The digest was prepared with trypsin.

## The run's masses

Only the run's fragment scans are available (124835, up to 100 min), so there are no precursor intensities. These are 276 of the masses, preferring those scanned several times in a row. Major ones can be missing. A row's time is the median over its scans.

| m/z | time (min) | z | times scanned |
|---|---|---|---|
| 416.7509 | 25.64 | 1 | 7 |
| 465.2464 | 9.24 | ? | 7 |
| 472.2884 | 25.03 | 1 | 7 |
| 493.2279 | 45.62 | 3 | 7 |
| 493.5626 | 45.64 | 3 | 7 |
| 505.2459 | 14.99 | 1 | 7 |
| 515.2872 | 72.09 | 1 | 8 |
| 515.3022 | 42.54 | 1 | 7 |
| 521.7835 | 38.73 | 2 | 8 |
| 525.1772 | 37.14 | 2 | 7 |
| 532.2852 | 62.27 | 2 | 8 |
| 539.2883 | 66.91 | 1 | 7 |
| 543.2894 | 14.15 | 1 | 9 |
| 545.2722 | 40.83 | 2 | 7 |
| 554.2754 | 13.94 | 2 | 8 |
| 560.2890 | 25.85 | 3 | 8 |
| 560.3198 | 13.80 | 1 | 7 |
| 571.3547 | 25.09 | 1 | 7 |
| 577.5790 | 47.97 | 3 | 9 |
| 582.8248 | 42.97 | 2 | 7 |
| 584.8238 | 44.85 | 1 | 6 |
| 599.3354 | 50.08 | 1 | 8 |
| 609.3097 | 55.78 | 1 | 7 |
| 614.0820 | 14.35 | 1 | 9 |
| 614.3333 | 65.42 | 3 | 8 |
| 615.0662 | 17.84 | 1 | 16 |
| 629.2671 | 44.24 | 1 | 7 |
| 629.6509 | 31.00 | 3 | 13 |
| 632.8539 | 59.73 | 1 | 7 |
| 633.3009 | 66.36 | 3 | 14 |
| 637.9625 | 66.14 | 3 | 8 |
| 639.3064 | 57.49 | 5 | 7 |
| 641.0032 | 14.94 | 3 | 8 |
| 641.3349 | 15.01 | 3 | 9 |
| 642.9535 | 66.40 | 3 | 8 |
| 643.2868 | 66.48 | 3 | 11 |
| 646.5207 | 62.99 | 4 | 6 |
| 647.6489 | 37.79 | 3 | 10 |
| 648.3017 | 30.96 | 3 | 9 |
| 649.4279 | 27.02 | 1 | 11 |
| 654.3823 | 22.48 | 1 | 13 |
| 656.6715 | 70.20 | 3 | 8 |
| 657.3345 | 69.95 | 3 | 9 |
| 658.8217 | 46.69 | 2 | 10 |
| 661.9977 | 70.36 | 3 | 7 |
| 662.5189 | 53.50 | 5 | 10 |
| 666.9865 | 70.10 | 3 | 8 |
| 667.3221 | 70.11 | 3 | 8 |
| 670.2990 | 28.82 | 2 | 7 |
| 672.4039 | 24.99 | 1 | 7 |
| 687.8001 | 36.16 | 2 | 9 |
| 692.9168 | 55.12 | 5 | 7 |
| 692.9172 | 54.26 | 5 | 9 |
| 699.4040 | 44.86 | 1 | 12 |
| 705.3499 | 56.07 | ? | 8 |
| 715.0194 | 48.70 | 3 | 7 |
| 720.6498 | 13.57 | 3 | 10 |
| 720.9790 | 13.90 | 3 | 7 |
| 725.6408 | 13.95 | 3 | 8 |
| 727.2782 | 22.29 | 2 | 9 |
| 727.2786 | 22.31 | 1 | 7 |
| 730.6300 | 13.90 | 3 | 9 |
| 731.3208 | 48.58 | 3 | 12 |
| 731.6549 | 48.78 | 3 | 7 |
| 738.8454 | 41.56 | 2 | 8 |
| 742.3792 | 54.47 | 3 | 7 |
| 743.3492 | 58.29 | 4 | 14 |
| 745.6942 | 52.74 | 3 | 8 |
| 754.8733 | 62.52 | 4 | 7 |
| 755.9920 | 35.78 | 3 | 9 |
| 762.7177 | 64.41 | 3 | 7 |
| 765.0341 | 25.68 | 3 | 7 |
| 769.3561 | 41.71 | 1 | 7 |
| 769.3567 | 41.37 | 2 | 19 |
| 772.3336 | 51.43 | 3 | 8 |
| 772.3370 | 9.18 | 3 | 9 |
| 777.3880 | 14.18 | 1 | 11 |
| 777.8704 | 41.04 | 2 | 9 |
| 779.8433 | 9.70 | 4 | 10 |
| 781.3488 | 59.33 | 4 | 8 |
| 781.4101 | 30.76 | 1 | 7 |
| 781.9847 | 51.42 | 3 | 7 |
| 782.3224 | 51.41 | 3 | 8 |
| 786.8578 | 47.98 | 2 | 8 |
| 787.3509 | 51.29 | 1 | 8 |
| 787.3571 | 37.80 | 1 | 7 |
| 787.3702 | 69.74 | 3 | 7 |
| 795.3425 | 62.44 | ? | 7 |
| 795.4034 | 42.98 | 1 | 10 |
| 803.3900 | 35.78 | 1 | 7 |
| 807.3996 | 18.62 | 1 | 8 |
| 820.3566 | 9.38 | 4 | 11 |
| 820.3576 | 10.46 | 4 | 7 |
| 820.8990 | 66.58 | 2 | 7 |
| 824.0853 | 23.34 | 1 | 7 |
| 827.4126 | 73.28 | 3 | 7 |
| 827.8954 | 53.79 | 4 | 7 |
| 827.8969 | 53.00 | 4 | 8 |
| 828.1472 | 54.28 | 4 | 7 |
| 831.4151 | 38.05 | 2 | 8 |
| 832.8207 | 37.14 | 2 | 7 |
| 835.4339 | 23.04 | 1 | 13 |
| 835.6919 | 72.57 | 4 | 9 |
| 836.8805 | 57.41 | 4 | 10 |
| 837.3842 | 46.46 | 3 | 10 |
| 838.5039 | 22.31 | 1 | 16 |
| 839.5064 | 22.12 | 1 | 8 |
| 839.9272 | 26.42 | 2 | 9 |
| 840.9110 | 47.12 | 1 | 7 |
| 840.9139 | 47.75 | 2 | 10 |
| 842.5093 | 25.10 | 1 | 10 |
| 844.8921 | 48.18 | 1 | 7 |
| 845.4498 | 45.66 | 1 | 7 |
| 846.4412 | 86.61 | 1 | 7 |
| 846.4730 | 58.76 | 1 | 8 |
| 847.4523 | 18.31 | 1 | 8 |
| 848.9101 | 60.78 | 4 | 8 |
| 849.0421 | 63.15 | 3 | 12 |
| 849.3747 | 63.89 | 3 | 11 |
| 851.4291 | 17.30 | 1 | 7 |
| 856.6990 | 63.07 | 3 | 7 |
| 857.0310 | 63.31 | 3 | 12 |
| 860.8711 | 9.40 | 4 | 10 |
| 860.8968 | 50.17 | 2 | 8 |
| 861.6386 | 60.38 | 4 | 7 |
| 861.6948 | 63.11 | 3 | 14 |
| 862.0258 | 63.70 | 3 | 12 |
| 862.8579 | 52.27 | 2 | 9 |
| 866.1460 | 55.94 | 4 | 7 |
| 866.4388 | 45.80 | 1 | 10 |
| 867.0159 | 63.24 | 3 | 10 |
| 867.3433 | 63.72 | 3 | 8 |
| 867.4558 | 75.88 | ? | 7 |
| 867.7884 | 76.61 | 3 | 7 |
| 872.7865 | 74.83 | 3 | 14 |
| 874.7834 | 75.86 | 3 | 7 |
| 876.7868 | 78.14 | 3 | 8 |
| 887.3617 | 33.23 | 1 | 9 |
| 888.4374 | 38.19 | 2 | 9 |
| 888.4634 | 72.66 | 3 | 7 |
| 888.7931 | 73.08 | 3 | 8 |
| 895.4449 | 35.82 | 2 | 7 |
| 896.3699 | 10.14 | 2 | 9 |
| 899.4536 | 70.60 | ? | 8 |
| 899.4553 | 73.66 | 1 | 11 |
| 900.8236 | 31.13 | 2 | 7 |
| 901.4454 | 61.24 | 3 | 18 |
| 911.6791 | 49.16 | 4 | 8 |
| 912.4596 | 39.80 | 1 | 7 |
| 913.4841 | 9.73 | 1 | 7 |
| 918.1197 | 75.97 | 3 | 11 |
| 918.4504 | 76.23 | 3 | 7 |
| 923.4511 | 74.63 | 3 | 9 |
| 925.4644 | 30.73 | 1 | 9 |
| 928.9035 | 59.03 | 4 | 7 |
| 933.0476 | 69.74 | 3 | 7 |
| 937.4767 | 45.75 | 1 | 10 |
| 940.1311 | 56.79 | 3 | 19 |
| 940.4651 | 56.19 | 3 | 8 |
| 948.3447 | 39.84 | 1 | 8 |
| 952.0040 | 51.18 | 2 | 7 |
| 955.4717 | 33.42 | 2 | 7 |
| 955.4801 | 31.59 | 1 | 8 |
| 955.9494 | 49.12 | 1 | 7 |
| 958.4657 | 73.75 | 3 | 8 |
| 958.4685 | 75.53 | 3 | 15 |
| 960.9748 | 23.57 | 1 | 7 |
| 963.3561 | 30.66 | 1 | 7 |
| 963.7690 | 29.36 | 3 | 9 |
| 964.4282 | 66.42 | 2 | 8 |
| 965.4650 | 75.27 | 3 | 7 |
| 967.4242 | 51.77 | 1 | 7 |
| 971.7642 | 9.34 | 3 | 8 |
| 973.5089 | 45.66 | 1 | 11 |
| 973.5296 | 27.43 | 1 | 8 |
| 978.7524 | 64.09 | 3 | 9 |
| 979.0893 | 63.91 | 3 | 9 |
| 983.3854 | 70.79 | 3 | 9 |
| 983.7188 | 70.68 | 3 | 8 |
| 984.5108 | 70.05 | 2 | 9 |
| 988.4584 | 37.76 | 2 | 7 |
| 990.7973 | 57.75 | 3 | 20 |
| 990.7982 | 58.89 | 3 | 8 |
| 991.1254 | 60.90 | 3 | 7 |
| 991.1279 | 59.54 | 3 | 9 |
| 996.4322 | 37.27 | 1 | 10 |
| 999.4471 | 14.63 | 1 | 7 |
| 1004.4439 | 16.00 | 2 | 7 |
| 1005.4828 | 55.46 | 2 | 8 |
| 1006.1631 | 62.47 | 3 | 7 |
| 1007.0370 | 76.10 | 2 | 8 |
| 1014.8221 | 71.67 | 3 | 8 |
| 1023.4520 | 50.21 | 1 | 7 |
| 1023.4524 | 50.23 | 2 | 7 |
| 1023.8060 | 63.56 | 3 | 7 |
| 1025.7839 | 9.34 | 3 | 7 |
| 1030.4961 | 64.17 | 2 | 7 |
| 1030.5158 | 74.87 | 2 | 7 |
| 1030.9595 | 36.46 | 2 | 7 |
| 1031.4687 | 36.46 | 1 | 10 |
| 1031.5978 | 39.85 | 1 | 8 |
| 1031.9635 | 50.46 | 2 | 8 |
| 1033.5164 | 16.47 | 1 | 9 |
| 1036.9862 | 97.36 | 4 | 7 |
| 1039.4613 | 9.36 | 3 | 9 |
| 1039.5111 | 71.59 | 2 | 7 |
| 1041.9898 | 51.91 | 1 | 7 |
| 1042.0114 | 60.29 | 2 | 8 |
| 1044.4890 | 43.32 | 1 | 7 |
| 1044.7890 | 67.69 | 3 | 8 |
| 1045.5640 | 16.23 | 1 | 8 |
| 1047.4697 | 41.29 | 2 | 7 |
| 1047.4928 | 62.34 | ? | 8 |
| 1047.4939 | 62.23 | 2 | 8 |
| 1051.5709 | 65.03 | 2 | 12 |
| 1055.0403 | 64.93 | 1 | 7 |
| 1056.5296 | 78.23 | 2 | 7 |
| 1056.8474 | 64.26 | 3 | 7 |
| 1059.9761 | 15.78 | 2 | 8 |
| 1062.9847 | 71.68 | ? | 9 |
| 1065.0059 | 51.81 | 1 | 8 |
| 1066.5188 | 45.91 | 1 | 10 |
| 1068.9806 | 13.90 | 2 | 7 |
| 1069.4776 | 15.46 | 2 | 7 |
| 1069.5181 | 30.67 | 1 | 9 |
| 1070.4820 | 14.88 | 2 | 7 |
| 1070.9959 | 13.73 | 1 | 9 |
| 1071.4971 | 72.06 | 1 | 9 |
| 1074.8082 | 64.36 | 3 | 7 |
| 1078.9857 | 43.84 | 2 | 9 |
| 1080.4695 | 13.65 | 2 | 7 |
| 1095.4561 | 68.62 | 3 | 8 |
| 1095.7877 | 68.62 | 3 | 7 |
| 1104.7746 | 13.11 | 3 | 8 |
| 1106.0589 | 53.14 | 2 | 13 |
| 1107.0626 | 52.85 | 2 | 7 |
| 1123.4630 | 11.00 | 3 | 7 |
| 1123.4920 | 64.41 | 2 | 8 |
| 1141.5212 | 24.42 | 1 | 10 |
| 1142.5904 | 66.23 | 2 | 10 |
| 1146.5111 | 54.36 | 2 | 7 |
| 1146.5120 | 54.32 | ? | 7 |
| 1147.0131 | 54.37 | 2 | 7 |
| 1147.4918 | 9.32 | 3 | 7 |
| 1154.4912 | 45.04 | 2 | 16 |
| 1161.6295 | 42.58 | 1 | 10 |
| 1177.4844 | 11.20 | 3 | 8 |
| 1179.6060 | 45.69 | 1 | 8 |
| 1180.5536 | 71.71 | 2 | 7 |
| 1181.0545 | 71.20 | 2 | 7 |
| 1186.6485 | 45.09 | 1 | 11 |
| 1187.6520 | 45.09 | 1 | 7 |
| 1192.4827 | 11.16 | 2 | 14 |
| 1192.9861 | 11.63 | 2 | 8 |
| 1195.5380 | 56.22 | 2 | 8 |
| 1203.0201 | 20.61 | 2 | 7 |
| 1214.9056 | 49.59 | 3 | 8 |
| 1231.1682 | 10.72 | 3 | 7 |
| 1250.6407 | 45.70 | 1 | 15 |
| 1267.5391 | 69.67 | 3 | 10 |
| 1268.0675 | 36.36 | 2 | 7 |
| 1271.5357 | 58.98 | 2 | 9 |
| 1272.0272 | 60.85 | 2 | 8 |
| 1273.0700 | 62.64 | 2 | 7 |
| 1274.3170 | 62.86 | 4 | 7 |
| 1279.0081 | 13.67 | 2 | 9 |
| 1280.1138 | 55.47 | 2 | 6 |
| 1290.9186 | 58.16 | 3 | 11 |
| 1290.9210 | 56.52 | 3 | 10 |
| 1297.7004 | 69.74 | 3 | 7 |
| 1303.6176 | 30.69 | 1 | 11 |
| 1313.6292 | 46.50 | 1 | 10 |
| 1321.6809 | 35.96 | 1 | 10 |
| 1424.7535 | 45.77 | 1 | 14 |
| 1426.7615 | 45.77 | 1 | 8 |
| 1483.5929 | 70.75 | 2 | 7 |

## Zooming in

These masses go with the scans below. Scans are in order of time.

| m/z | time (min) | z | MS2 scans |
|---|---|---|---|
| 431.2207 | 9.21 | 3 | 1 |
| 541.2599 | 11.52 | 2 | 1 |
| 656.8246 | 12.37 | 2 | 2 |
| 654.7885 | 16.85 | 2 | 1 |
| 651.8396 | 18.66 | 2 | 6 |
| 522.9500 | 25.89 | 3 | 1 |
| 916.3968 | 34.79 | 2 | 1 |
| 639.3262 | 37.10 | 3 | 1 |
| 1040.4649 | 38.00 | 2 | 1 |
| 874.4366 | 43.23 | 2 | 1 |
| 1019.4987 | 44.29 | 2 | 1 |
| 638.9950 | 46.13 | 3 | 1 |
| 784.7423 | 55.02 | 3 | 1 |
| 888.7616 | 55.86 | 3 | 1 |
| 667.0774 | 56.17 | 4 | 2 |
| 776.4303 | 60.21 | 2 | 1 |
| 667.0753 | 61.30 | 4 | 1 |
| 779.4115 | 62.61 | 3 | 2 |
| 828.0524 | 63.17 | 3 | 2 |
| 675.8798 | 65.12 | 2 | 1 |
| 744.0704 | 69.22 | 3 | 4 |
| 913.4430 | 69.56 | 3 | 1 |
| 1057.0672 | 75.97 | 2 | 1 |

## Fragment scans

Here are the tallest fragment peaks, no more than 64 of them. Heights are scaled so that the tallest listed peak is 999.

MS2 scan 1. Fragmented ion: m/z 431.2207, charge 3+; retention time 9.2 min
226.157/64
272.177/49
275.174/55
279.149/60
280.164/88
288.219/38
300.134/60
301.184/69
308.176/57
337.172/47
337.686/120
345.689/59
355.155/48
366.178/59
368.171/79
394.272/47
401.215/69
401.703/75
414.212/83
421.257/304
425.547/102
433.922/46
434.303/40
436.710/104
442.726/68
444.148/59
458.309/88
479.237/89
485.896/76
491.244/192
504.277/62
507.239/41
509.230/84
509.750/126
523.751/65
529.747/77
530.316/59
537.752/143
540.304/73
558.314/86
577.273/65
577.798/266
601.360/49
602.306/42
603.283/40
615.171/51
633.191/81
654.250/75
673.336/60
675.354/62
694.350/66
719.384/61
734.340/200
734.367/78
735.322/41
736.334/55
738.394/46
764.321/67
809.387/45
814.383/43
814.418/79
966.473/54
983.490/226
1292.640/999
Peak labels: 275.174 [y3], 491.244 [y5], 734.340 [y7], 577.798 [y11²⁺], 308.176 [b3], 421.257 [b4], 558.314 [b5], 673.336 [b6], 337.172 [b6²⁺], 537.752 [b10²⁺], 966.473 [y9-H2O], 540.304 [b5-H2O], 442.726 [b8-H2O²⁺], 425.547 [parent-NH3³⁺], 366.178 [int(LHD)]
First choice: HAVLHDQTN(deam)GAK, 98%

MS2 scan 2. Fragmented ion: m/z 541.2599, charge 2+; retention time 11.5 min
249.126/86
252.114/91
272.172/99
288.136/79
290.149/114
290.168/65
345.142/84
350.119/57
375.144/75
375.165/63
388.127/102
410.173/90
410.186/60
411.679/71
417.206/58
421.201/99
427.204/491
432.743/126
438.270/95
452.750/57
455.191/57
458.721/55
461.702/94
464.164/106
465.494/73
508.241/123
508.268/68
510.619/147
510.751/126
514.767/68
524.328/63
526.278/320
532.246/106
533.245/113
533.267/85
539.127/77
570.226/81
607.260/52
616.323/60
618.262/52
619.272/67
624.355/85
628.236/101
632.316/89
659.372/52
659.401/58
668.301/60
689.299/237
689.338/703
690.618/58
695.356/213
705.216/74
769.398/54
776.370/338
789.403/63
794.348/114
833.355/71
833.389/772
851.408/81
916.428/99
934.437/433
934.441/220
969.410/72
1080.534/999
Peak labels: 290.149 [y2], 427.204 [y3], 526.278 [y4], 689.338 [y5], 776.370 [y6], 833.389 [y7], 417.206 [y7²⁺], 934.437 [y8], 249.126 [b2], 410.173 [y3-NH3], 508.268 [y4-H2O], 916.428 [y8-H2O], 458.721 [y8-H2O²⁺], 288.136 [b3-H2O], 375.165 [b4-H2O], 532.246 [parent-H2O²⁺]
First choice: FTGSYVHDR, 99%

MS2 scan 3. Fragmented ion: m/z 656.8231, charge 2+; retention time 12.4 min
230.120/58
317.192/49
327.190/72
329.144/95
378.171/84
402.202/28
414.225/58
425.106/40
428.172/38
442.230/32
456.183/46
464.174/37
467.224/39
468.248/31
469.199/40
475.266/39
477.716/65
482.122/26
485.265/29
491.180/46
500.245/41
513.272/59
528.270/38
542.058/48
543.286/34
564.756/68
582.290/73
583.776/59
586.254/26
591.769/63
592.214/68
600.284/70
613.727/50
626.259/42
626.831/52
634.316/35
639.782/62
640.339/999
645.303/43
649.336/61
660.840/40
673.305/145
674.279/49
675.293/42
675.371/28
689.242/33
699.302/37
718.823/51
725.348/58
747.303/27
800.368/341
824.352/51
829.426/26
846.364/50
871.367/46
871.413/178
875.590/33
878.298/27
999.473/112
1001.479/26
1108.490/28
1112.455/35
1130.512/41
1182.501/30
Peak labels: 317.192 [y3], 543.286 [y5], 640.339 [y6], 800.368 [y7], 871.413 [y8], 999.473 [y9], 500.245 [y9²⁺], 564.756 [y10²⁺], 600.284 [y11²⁺], 442.230 [b4], 513.272 [b5], 673.305 [b6], 1182.501 [y11-NH3], 591.769 [y11-NH3²⁺], 645.303 [a6], 329.144 [int(AEQ)]
First choice: IAEQAC(cam)PPEAAR, 99%

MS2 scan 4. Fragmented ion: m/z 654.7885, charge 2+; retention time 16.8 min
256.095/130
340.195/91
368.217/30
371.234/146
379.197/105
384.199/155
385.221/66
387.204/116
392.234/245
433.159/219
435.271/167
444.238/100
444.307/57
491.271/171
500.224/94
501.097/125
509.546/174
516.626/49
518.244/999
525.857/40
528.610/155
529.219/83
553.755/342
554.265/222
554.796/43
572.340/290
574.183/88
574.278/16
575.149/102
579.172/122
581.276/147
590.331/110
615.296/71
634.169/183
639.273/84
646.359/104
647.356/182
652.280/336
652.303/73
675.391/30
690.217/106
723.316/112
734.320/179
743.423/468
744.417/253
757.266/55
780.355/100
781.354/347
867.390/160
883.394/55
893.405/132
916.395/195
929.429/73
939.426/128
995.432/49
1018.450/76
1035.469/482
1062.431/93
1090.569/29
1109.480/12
Peak labels: 652.280 [y6], 723.316 [y7], 780.355 [y8], 867.390 [y9], 1035.469 [y11], 518.244 [y11²⁺], 553.755 [y12²⁺], 529.219 [b6], 916.395 [b11], 1018.450 [y11-NH3], 256.095 [b3-H2O], 639.273 [b8-H2O]
First choice: DSAPASGAGAMMSR, 99%

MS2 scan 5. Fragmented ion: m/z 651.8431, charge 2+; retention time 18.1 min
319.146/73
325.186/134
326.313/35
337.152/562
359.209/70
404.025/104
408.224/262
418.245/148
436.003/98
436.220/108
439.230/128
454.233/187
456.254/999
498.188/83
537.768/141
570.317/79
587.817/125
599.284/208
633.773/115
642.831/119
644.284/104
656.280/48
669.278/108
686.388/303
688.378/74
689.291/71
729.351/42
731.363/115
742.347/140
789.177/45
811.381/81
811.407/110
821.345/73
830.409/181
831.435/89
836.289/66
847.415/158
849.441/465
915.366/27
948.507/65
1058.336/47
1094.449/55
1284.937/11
Peak labels: no assignments
First choice: none found

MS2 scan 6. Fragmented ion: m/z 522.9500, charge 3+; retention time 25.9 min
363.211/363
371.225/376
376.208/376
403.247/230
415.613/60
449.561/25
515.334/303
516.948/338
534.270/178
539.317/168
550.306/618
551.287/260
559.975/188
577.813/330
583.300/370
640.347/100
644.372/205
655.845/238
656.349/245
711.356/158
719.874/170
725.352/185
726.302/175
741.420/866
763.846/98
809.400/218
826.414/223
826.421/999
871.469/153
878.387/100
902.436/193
Peak labels: 515.334 [y5], 644.372 [y6], 741.420 [y7], 655.845 [y12²⁺], 719.874 [y13²⁺], 550.306 [b5], 826.421 [b7], 583.300 [b10²⁺], 711.356 [y13-NH3²⁺], 809.400 [b7-NH3], 516.948 [parent-H2O³⁺], 656.349 [y12²⁺ 13C]
First choice: KQVGHFEPELVAGR, 99%

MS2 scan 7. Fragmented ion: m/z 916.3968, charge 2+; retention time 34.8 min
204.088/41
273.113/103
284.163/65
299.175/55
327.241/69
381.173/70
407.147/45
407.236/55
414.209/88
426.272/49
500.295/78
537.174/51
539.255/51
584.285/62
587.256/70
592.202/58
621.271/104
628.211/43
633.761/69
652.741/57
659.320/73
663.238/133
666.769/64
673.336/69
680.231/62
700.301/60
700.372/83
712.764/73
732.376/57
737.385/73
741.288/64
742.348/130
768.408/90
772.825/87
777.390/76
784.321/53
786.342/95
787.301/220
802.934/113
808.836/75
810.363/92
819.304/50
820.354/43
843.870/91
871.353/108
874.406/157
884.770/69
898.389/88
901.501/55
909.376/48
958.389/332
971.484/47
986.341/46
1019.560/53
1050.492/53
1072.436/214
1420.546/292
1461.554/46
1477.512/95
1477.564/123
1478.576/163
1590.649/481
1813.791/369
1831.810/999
Peak labels: 621.271 [y5], 784.321 [y6], 871.353 [y7], 958.389 [y8], 1072.436 [y9], 1420.546 [y12], 1477.564 [y13], 1590.649 [y14], 659.320 [b7], 874.406 [b9], 787.301 [y14-NH3²⁺], 843.870 [y15-NH3²⁺], 742.348 [b8-H2O], 1478.576 [y13 13C]
First choice: AGLIGSC(cam)TNSSYEDMAR, 99%

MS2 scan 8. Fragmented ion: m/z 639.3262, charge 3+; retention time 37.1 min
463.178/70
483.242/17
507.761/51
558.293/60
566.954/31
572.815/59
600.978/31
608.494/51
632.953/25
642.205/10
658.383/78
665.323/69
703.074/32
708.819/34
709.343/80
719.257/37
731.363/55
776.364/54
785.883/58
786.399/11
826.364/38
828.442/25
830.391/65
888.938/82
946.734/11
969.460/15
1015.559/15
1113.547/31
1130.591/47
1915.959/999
Peak labels: 658.383 [y6], 1015.559 [y9], 1130.591 [y10], 558.293 [b5], 786.399 [b7], 507.761 [b9²⁺], 665.323 [b12²⁺], 785.883 [b14²⁺], 1113.547 [y10-NH3]
First choice: DAKN(deam)KLN(deam)DLEDALQQAK, 85%; else none of these, 15%

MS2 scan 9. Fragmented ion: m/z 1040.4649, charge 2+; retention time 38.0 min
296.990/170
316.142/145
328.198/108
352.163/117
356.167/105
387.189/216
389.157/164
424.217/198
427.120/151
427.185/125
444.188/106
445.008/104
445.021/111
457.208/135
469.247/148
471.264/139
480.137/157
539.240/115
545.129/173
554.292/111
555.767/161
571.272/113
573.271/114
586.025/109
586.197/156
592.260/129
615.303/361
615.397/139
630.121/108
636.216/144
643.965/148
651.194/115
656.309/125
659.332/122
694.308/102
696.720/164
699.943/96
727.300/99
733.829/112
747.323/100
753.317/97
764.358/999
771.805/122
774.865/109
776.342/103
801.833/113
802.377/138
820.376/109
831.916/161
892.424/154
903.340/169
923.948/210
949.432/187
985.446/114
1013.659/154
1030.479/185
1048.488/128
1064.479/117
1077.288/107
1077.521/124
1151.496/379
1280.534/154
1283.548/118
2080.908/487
Peak labels: 424.217 [y3], 764.358 [y6], 892.424 [y7], 949.432 [y8], 387.189 [b4], 615.303 [b6], 747.323 [y6-NH3]
First choice: SDIAVEWESNGQPENNYK, 80%; else none of these, 20%

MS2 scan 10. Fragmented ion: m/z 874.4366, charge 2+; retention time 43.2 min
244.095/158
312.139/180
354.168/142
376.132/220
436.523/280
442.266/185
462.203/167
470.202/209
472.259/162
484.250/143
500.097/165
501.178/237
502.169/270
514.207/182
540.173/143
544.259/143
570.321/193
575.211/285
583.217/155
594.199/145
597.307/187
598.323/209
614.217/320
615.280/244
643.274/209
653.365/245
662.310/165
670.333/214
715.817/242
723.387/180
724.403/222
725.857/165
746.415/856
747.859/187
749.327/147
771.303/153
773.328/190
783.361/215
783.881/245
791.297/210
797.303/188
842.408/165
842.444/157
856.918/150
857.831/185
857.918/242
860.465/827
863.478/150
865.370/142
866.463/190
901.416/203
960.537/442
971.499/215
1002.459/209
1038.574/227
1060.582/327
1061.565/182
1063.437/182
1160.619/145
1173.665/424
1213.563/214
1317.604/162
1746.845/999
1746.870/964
Peak labels: 746.415 [y6], 860.465 [y7], 1060.582 [y9], 1173.665 [y10], 575.211 [b5], 1002.459 [b9]
First choice: AMDQEITVNPQFVQK, 90%

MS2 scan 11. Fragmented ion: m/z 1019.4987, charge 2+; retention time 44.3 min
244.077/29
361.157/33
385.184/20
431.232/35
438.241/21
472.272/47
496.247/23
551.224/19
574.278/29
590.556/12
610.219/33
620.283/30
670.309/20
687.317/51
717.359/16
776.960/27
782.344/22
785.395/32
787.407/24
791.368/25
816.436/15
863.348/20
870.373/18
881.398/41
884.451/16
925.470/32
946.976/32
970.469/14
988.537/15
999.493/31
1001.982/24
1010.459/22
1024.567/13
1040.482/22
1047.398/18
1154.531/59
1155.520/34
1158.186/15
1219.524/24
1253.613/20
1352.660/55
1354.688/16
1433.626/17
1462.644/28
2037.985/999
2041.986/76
Peak labels: 472.272 [y4], 1154.531 [y10], 1253.613 [y11], 1352.660 [y12], 785.395 [b7], 884.451 [b8], 999.493 [b9], 717.359 [y13-H2O²⁺], 2037.985 [parent]
First choice: PEVTC(cam)VVVDVSHEDPEVK, 75%; else none of these, 25%

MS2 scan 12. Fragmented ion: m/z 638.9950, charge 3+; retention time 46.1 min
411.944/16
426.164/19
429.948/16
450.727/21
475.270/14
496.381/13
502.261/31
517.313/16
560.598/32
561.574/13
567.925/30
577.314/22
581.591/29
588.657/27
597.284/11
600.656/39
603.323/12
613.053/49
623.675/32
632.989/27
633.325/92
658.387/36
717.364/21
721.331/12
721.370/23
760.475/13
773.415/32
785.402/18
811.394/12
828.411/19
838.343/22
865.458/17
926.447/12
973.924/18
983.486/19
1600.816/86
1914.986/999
Peak labels: 658.387 [y6], 773.415 [y7], 1600.816 [y14], 600.656 [y16³⁺], 785.402 [b7], 450.727 [b8²⁺], 721.370 [b13²⁺], 632.989 [parent-H2O³⁺], 633.325 [parent-NH3³⁺], 1914.986 [parent]
First choice: DAKNKLN(deam)DLEDALQQAK, 40%; else DAKN(deam)KLNDLEDALQQAK, 40%; else none of these, 20%
The site of the modification is ambiguous.

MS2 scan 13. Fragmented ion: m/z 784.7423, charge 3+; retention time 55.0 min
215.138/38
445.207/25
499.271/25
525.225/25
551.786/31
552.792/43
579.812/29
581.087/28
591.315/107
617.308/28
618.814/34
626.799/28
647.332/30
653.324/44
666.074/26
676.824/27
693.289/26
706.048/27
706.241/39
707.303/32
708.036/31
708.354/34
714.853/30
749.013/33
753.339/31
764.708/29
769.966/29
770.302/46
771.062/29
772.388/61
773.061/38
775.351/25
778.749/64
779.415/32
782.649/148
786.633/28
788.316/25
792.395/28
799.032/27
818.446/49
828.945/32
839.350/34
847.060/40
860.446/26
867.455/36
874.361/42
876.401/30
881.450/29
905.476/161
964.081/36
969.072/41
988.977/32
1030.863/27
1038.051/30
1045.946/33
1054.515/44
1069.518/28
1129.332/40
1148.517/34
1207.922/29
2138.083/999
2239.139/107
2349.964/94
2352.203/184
Peak labels: no assignments
First choice: unidentified

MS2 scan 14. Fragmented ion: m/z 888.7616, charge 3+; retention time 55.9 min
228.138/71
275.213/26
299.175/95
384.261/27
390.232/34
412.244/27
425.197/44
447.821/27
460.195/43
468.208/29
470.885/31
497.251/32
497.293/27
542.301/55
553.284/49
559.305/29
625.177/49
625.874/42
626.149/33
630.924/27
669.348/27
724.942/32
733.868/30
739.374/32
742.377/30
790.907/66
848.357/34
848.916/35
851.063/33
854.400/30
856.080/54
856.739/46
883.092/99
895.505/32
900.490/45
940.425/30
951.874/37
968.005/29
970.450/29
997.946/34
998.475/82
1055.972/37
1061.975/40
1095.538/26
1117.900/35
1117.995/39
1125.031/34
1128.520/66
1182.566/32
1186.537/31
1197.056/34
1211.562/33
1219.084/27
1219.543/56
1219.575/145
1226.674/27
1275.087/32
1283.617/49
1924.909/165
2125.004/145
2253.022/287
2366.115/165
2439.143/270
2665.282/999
Peak labels: 275.213 [y2], 390.232 [y3], 739.374 [y5], 854.400 [y6], 1095.538 [y8], 669.348 [y10²⁺], 733.868 [y11²⁺], 2253.022 [y18], 2366.115 [y19], 1219.084 [y20²⁺], 228.138 [b2], 299.175 [b3], 970.450 [b9], 1117.995 [y18-H2O²⁺], 1186.537 [b20-H2O²⁺], 883.092 [parent-NH3³⁺]
First choice: VQALEEANN(deam)DLENKIQDWYDKK, 60%; else VQALEEAN(deam)NDLENKIQDWYDKK, 35%
The site of the modification is ambiguous.

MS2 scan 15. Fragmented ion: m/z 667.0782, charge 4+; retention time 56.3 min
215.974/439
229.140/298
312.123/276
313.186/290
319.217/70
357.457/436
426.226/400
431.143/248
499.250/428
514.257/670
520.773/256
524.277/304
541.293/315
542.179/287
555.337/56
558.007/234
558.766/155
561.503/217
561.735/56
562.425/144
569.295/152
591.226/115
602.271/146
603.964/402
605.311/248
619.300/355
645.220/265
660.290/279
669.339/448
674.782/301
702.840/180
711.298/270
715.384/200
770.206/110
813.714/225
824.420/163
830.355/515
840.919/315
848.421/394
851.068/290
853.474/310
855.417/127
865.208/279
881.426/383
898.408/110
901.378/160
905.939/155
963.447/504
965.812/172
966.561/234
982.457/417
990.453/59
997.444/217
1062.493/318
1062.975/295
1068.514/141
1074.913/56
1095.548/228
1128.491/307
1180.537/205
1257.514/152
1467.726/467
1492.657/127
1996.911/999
Peak labels: 982.457 [y7], 1095.548 [y8], 1467.726 [y11], 848.421 [y13²⁺], 603.964 [y14³⁺], 1062.493 [y17²⁺], 541.293 [b5], 855.417 [b8], 905.939 [b16²⁺], 963.447 [b17²⁺], 524.277 [b5-NH3], 1180.537 [b11-NH3], 313.186 [int(QAL)]
First choice: VQALEEANNDLEN(deam)KIQDWYDKK isolated at M+1, 35%; else VQALEEANN(deam)DLENKIQDWYDKK isolated at M+1, 10%; else none of these, 55%

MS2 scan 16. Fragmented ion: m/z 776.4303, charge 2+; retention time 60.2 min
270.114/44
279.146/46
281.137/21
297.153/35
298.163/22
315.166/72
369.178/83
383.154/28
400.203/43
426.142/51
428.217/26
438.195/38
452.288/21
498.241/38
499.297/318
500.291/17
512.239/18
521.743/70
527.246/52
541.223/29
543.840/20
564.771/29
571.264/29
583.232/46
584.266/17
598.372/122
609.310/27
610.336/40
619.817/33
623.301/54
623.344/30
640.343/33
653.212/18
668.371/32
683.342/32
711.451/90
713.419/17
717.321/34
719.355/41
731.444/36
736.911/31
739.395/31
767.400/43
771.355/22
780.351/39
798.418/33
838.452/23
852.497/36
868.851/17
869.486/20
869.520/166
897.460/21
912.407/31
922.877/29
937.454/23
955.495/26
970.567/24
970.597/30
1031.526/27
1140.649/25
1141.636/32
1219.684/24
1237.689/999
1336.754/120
Peak labels: 499.297 [y5], 598.372 [y6], 711.451 [y7], 869.520 [y9], 1140.649 [y12], 1237.689 [y13], 1336.754 [y14], 315.166 [b3], 584.266 [b6], 683.342 [b7], 852.497 [y9-NH3], 1219.684 [y13-H2O], 610.336 [y13-H2O²⁺], 297.153 [b3-H2O], 937.454 [b10-NH3], 369.178 [int(VPGD)], 527.246 [int(PGDVSA)]
First choice: NTVPGDVSALVPGGLR, 99%

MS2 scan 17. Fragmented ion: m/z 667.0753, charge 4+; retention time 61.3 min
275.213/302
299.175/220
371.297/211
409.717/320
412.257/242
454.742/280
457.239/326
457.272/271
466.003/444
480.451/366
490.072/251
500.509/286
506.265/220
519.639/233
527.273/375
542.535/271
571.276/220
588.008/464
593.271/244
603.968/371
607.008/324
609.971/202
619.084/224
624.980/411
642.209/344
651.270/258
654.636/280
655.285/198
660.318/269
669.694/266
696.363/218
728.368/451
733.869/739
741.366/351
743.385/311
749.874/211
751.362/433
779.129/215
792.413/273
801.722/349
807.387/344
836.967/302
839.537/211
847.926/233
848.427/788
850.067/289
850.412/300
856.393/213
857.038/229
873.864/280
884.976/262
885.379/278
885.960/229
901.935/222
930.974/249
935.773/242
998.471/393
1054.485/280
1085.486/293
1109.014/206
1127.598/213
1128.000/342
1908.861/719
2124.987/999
Peak labels: 275.213 [y2], 733.869 [y11²⁺], 527.273 [y12³⁺], 847.926 [y13²⁺], 603.968 [y14³⁺], 998.471 [y16²⁺], 2124.987 [y17], 299.175 [b3], 412.257 [b4], 741.366 [b7], 856.393 [b8], 1054.485 [y17-NH3²⁺], 1908.861 [b17-H2O], 593.271 [int(WYDK)]
First choice: VQALEEAN(deam)N(deam)DLENKIQDWYDKK, 40%; else VQALEEAN(deam)NDLENKIQDWYDKK isolated at M+1, 20%; else VQALEEANN(deam)DLENKIQDWYDKK isolated at M+1, 15%; else none of these, 25%
A deamidated peptide is hard to tell from a heavier isotope of the unmodified one.

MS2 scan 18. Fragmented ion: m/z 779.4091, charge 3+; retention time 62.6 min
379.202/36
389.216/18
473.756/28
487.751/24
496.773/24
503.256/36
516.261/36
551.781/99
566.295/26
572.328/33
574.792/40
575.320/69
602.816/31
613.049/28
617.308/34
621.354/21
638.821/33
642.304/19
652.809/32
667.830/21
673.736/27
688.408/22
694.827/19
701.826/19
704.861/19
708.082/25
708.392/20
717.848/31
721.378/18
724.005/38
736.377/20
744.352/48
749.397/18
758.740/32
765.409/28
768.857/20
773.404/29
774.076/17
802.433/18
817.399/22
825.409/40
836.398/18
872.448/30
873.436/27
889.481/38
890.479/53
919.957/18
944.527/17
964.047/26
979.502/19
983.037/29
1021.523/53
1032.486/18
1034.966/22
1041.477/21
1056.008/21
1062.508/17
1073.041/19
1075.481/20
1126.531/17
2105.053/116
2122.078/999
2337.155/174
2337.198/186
Peak labels: 379.202 [y3], 575.320 [y5], 688.408 [y6], 889.481 [y8], 574.792 [y10²⁺], 638.821 [y11²⁺], 2122.078 [y19], 979.502 [b18²⁺], 872.448 [y8-NH3], 2105.053 [y19-NH3], 721.378 [b7-H2O], 773.404 [parent-H2O³⁺]
First choice: ITPEINAHLAQQMSNLPVMTK, 90%

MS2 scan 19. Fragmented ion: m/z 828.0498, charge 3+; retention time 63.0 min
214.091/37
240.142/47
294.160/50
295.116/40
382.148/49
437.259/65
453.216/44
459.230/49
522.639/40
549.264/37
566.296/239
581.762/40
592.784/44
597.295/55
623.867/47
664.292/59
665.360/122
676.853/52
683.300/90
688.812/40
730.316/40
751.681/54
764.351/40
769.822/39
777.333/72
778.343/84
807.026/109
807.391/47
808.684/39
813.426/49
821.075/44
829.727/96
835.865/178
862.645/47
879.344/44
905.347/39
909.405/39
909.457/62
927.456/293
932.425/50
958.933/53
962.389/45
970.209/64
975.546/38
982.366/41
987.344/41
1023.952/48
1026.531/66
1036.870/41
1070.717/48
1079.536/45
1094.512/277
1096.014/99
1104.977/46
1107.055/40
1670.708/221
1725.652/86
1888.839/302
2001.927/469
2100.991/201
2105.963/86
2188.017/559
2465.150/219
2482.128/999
Peak labels: 437.259 [y3], 566.296 [y4], 665.360 [y5], 927.456 [y7], 1026.531 [y8], 1888.839 [y15], 2001.927 [y16], 2100.991 [y17], 2188.017 [y18], 1094.512 [y18²⁺], 295.116 [b2], 382.148 [b3], 664.292 [b11²⁺], 778.343 [b13²⁺], 1670.708 [b14], 835.865 [b14²⁺], 909.405 [b15²⁺], 958.933 [b16²⁺], 1104.977 [b18²⁺], 549.264 [y4-NH3], 909.457 [y7-H2O], 769.822 [b13-NH3²⁺], 2482.128 [parent]
First choice: FM(ox)SVLDTNKDC(cam)EVDFVEYVR, 99%

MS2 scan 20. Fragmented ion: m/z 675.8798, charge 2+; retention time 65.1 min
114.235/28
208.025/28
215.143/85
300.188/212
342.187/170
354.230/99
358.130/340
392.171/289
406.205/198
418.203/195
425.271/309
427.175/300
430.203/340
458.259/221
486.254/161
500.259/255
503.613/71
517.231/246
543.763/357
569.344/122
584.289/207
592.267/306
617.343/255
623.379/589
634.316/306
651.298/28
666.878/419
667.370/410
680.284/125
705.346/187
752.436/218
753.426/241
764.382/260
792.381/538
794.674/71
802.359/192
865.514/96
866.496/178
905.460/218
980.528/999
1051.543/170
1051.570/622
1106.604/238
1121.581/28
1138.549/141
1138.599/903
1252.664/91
Peak labels: 623.379 [y5], 865.514 [y7], 980.528 [y8], 1051.570 [y9], 1138.599 [y10], 300.188 [b3], 486.254 [b5], 1121.581 [y10-NH3], 617.343 [y11-H2O²⁺], 458.259 [a5], 666.878 [parent-H2O²⁺], 667.370 [parent-NH3²⁺]
First choice: VISADLEYLISK, 90%

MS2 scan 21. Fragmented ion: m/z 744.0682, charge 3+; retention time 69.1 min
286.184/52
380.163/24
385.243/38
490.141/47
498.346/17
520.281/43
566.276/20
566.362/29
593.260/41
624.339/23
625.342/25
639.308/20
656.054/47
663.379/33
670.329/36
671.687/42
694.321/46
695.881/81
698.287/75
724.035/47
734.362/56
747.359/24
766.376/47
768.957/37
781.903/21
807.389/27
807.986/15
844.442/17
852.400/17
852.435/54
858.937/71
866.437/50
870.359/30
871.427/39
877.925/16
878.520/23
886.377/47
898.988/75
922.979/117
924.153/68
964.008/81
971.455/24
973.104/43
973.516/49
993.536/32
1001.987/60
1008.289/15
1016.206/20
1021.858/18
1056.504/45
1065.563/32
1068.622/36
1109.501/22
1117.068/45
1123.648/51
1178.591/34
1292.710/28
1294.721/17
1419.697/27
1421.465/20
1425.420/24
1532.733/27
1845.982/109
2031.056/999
Peak labels: no assignments
First choice: no peptide assigned

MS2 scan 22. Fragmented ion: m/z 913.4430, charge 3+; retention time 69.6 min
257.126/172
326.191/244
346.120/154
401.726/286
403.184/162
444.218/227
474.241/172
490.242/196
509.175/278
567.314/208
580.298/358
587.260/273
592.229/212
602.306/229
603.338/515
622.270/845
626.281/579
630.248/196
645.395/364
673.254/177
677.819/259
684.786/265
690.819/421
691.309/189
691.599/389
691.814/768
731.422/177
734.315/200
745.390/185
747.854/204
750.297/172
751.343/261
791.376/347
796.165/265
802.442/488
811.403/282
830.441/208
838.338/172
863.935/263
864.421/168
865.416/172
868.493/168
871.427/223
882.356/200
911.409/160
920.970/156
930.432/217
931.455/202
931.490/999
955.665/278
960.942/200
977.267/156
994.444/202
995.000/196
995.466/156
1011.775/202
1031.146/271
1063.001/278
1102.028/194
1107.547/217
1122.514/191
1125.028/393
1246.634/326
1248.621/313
Peak labels: 603.338 [y5], 802.442 [y7], 401.726 [y7²⁺], 931.490 [y8], 580.298 [y10²⁺], 1246.634 [y11], 995.000 [y17²⁺], 509.175 [b4], 622.270 [b5], 994.444 [b8], 1122.514 [b9], 863.935 [y15-H2O²⁺], 864.421 [y15-NH3²⁺], 920.970 [y16-NH3²⁺], 346.120 [int(C(cam)GQ)]
First choice: YC(cam)GQLQMIQEQISN(deam)LEAQITDVR, 75%; else none of these, 25%

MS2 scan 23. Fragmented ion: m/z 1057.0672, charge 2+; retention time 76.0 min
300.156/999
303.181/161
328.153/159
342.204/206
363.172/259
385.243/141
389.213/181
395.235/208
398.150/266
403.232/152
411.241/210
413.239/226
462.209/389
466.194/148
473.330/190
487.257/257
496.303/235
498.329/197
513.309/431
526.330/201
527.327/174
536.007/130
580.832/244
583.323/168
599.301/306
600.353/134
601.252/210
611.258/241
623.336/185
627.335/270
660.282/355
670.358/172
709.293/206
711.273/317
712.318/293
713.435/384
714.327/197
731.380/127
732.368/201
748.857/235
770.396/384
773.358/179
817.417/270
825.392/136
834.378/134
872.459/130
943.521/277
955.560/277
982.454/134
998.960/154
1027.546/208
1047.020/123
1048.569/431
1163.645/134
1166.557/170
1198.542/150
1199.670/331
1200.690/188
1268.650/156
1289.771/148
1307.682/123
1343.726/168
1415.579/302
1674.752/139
Peak labels: 303.181 [y3], 513.309 [y5], 600.353 [y6], 713.435 [y7], 955.560 [y9], 1199.670 [y11], 1343.726 [y13], 300.156 [b3], 413.239 [b4], 526.330 [b5], 770.396 [b7], 583.323 [y6-NH3], 395.235 [b4-H2O], 623.336 [b6-H2O], 385.243 [a4], 498.329 [a5], 1048.569 [parent-NH3²⁺], 342.204 [int(LLD)], 487.257 [int(PFLE)]
First choice: IDALLDEGSPFLELSPLAGR, 99%

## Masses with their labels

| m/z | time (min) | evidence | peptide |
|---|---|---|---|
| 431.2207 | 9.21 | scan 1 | HAVLHDQTN(deam)GAK |
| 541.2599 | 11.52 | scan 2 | FTGSYVHDR |
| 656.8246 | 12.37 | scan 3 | IAEQAC(cam)PPEAAR |
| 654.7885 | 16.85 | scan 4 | DSAPASGAGAMMSR |
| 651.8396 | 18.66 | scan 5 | unknown |
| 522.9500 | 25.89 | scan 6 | KQVGHFEPELVAGR |
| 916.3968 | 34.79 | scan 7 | AGLIGSC(cam)TNSSYEDMAR |
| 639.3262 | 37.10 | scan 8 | DAKN(deam)KLN(deam)DLEDALQQAK |
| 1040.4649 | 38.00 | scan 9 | SDIAVEWESNGQPENNYK (uncertain) |
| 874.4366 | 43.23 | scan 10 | AMDQEITVNPQFVQK |
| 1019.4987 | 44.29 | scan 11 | PEVTC(cam)VVVDVSHEDPEVK (uncertain) |
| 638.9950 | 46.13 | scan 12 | DAKNKLN(deam)DLEDALQQAK (site uncertain) |
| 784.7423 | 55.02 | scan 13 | unknown |
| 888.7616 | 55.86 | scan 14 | VQALEEANN(deam)DLENKIQDWYDKK (site uncertain) |
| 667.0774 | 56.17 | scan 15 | VQALEEANNDLEN(deam)KIQDWYDKK isolated at M+1 (only a guess) |
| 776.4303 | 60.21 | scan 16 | NTVPGDVSALVPGGLR |
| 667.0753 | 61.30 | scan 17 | VQALEEAN(deam)N(deam)DLENKIQDWYDKK (only a guess) |
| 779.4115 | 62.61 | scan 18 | ITPEINAHLAQQMSNLPVMTK |
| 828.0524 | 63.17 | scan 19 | FM(ox)SVLDTNKDC(cam)EVDFVEYVR |
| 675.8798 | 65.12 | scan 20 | VISADLEYLISK |
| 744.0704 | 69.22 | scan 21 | unknown |
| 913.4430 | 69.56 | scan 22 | YC(cam)GQLQMIQEQISN(deam)LEAQITDVR (uncertain) |
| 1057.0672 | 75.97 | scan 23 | IDALLDEGSPFLELSPLAGR |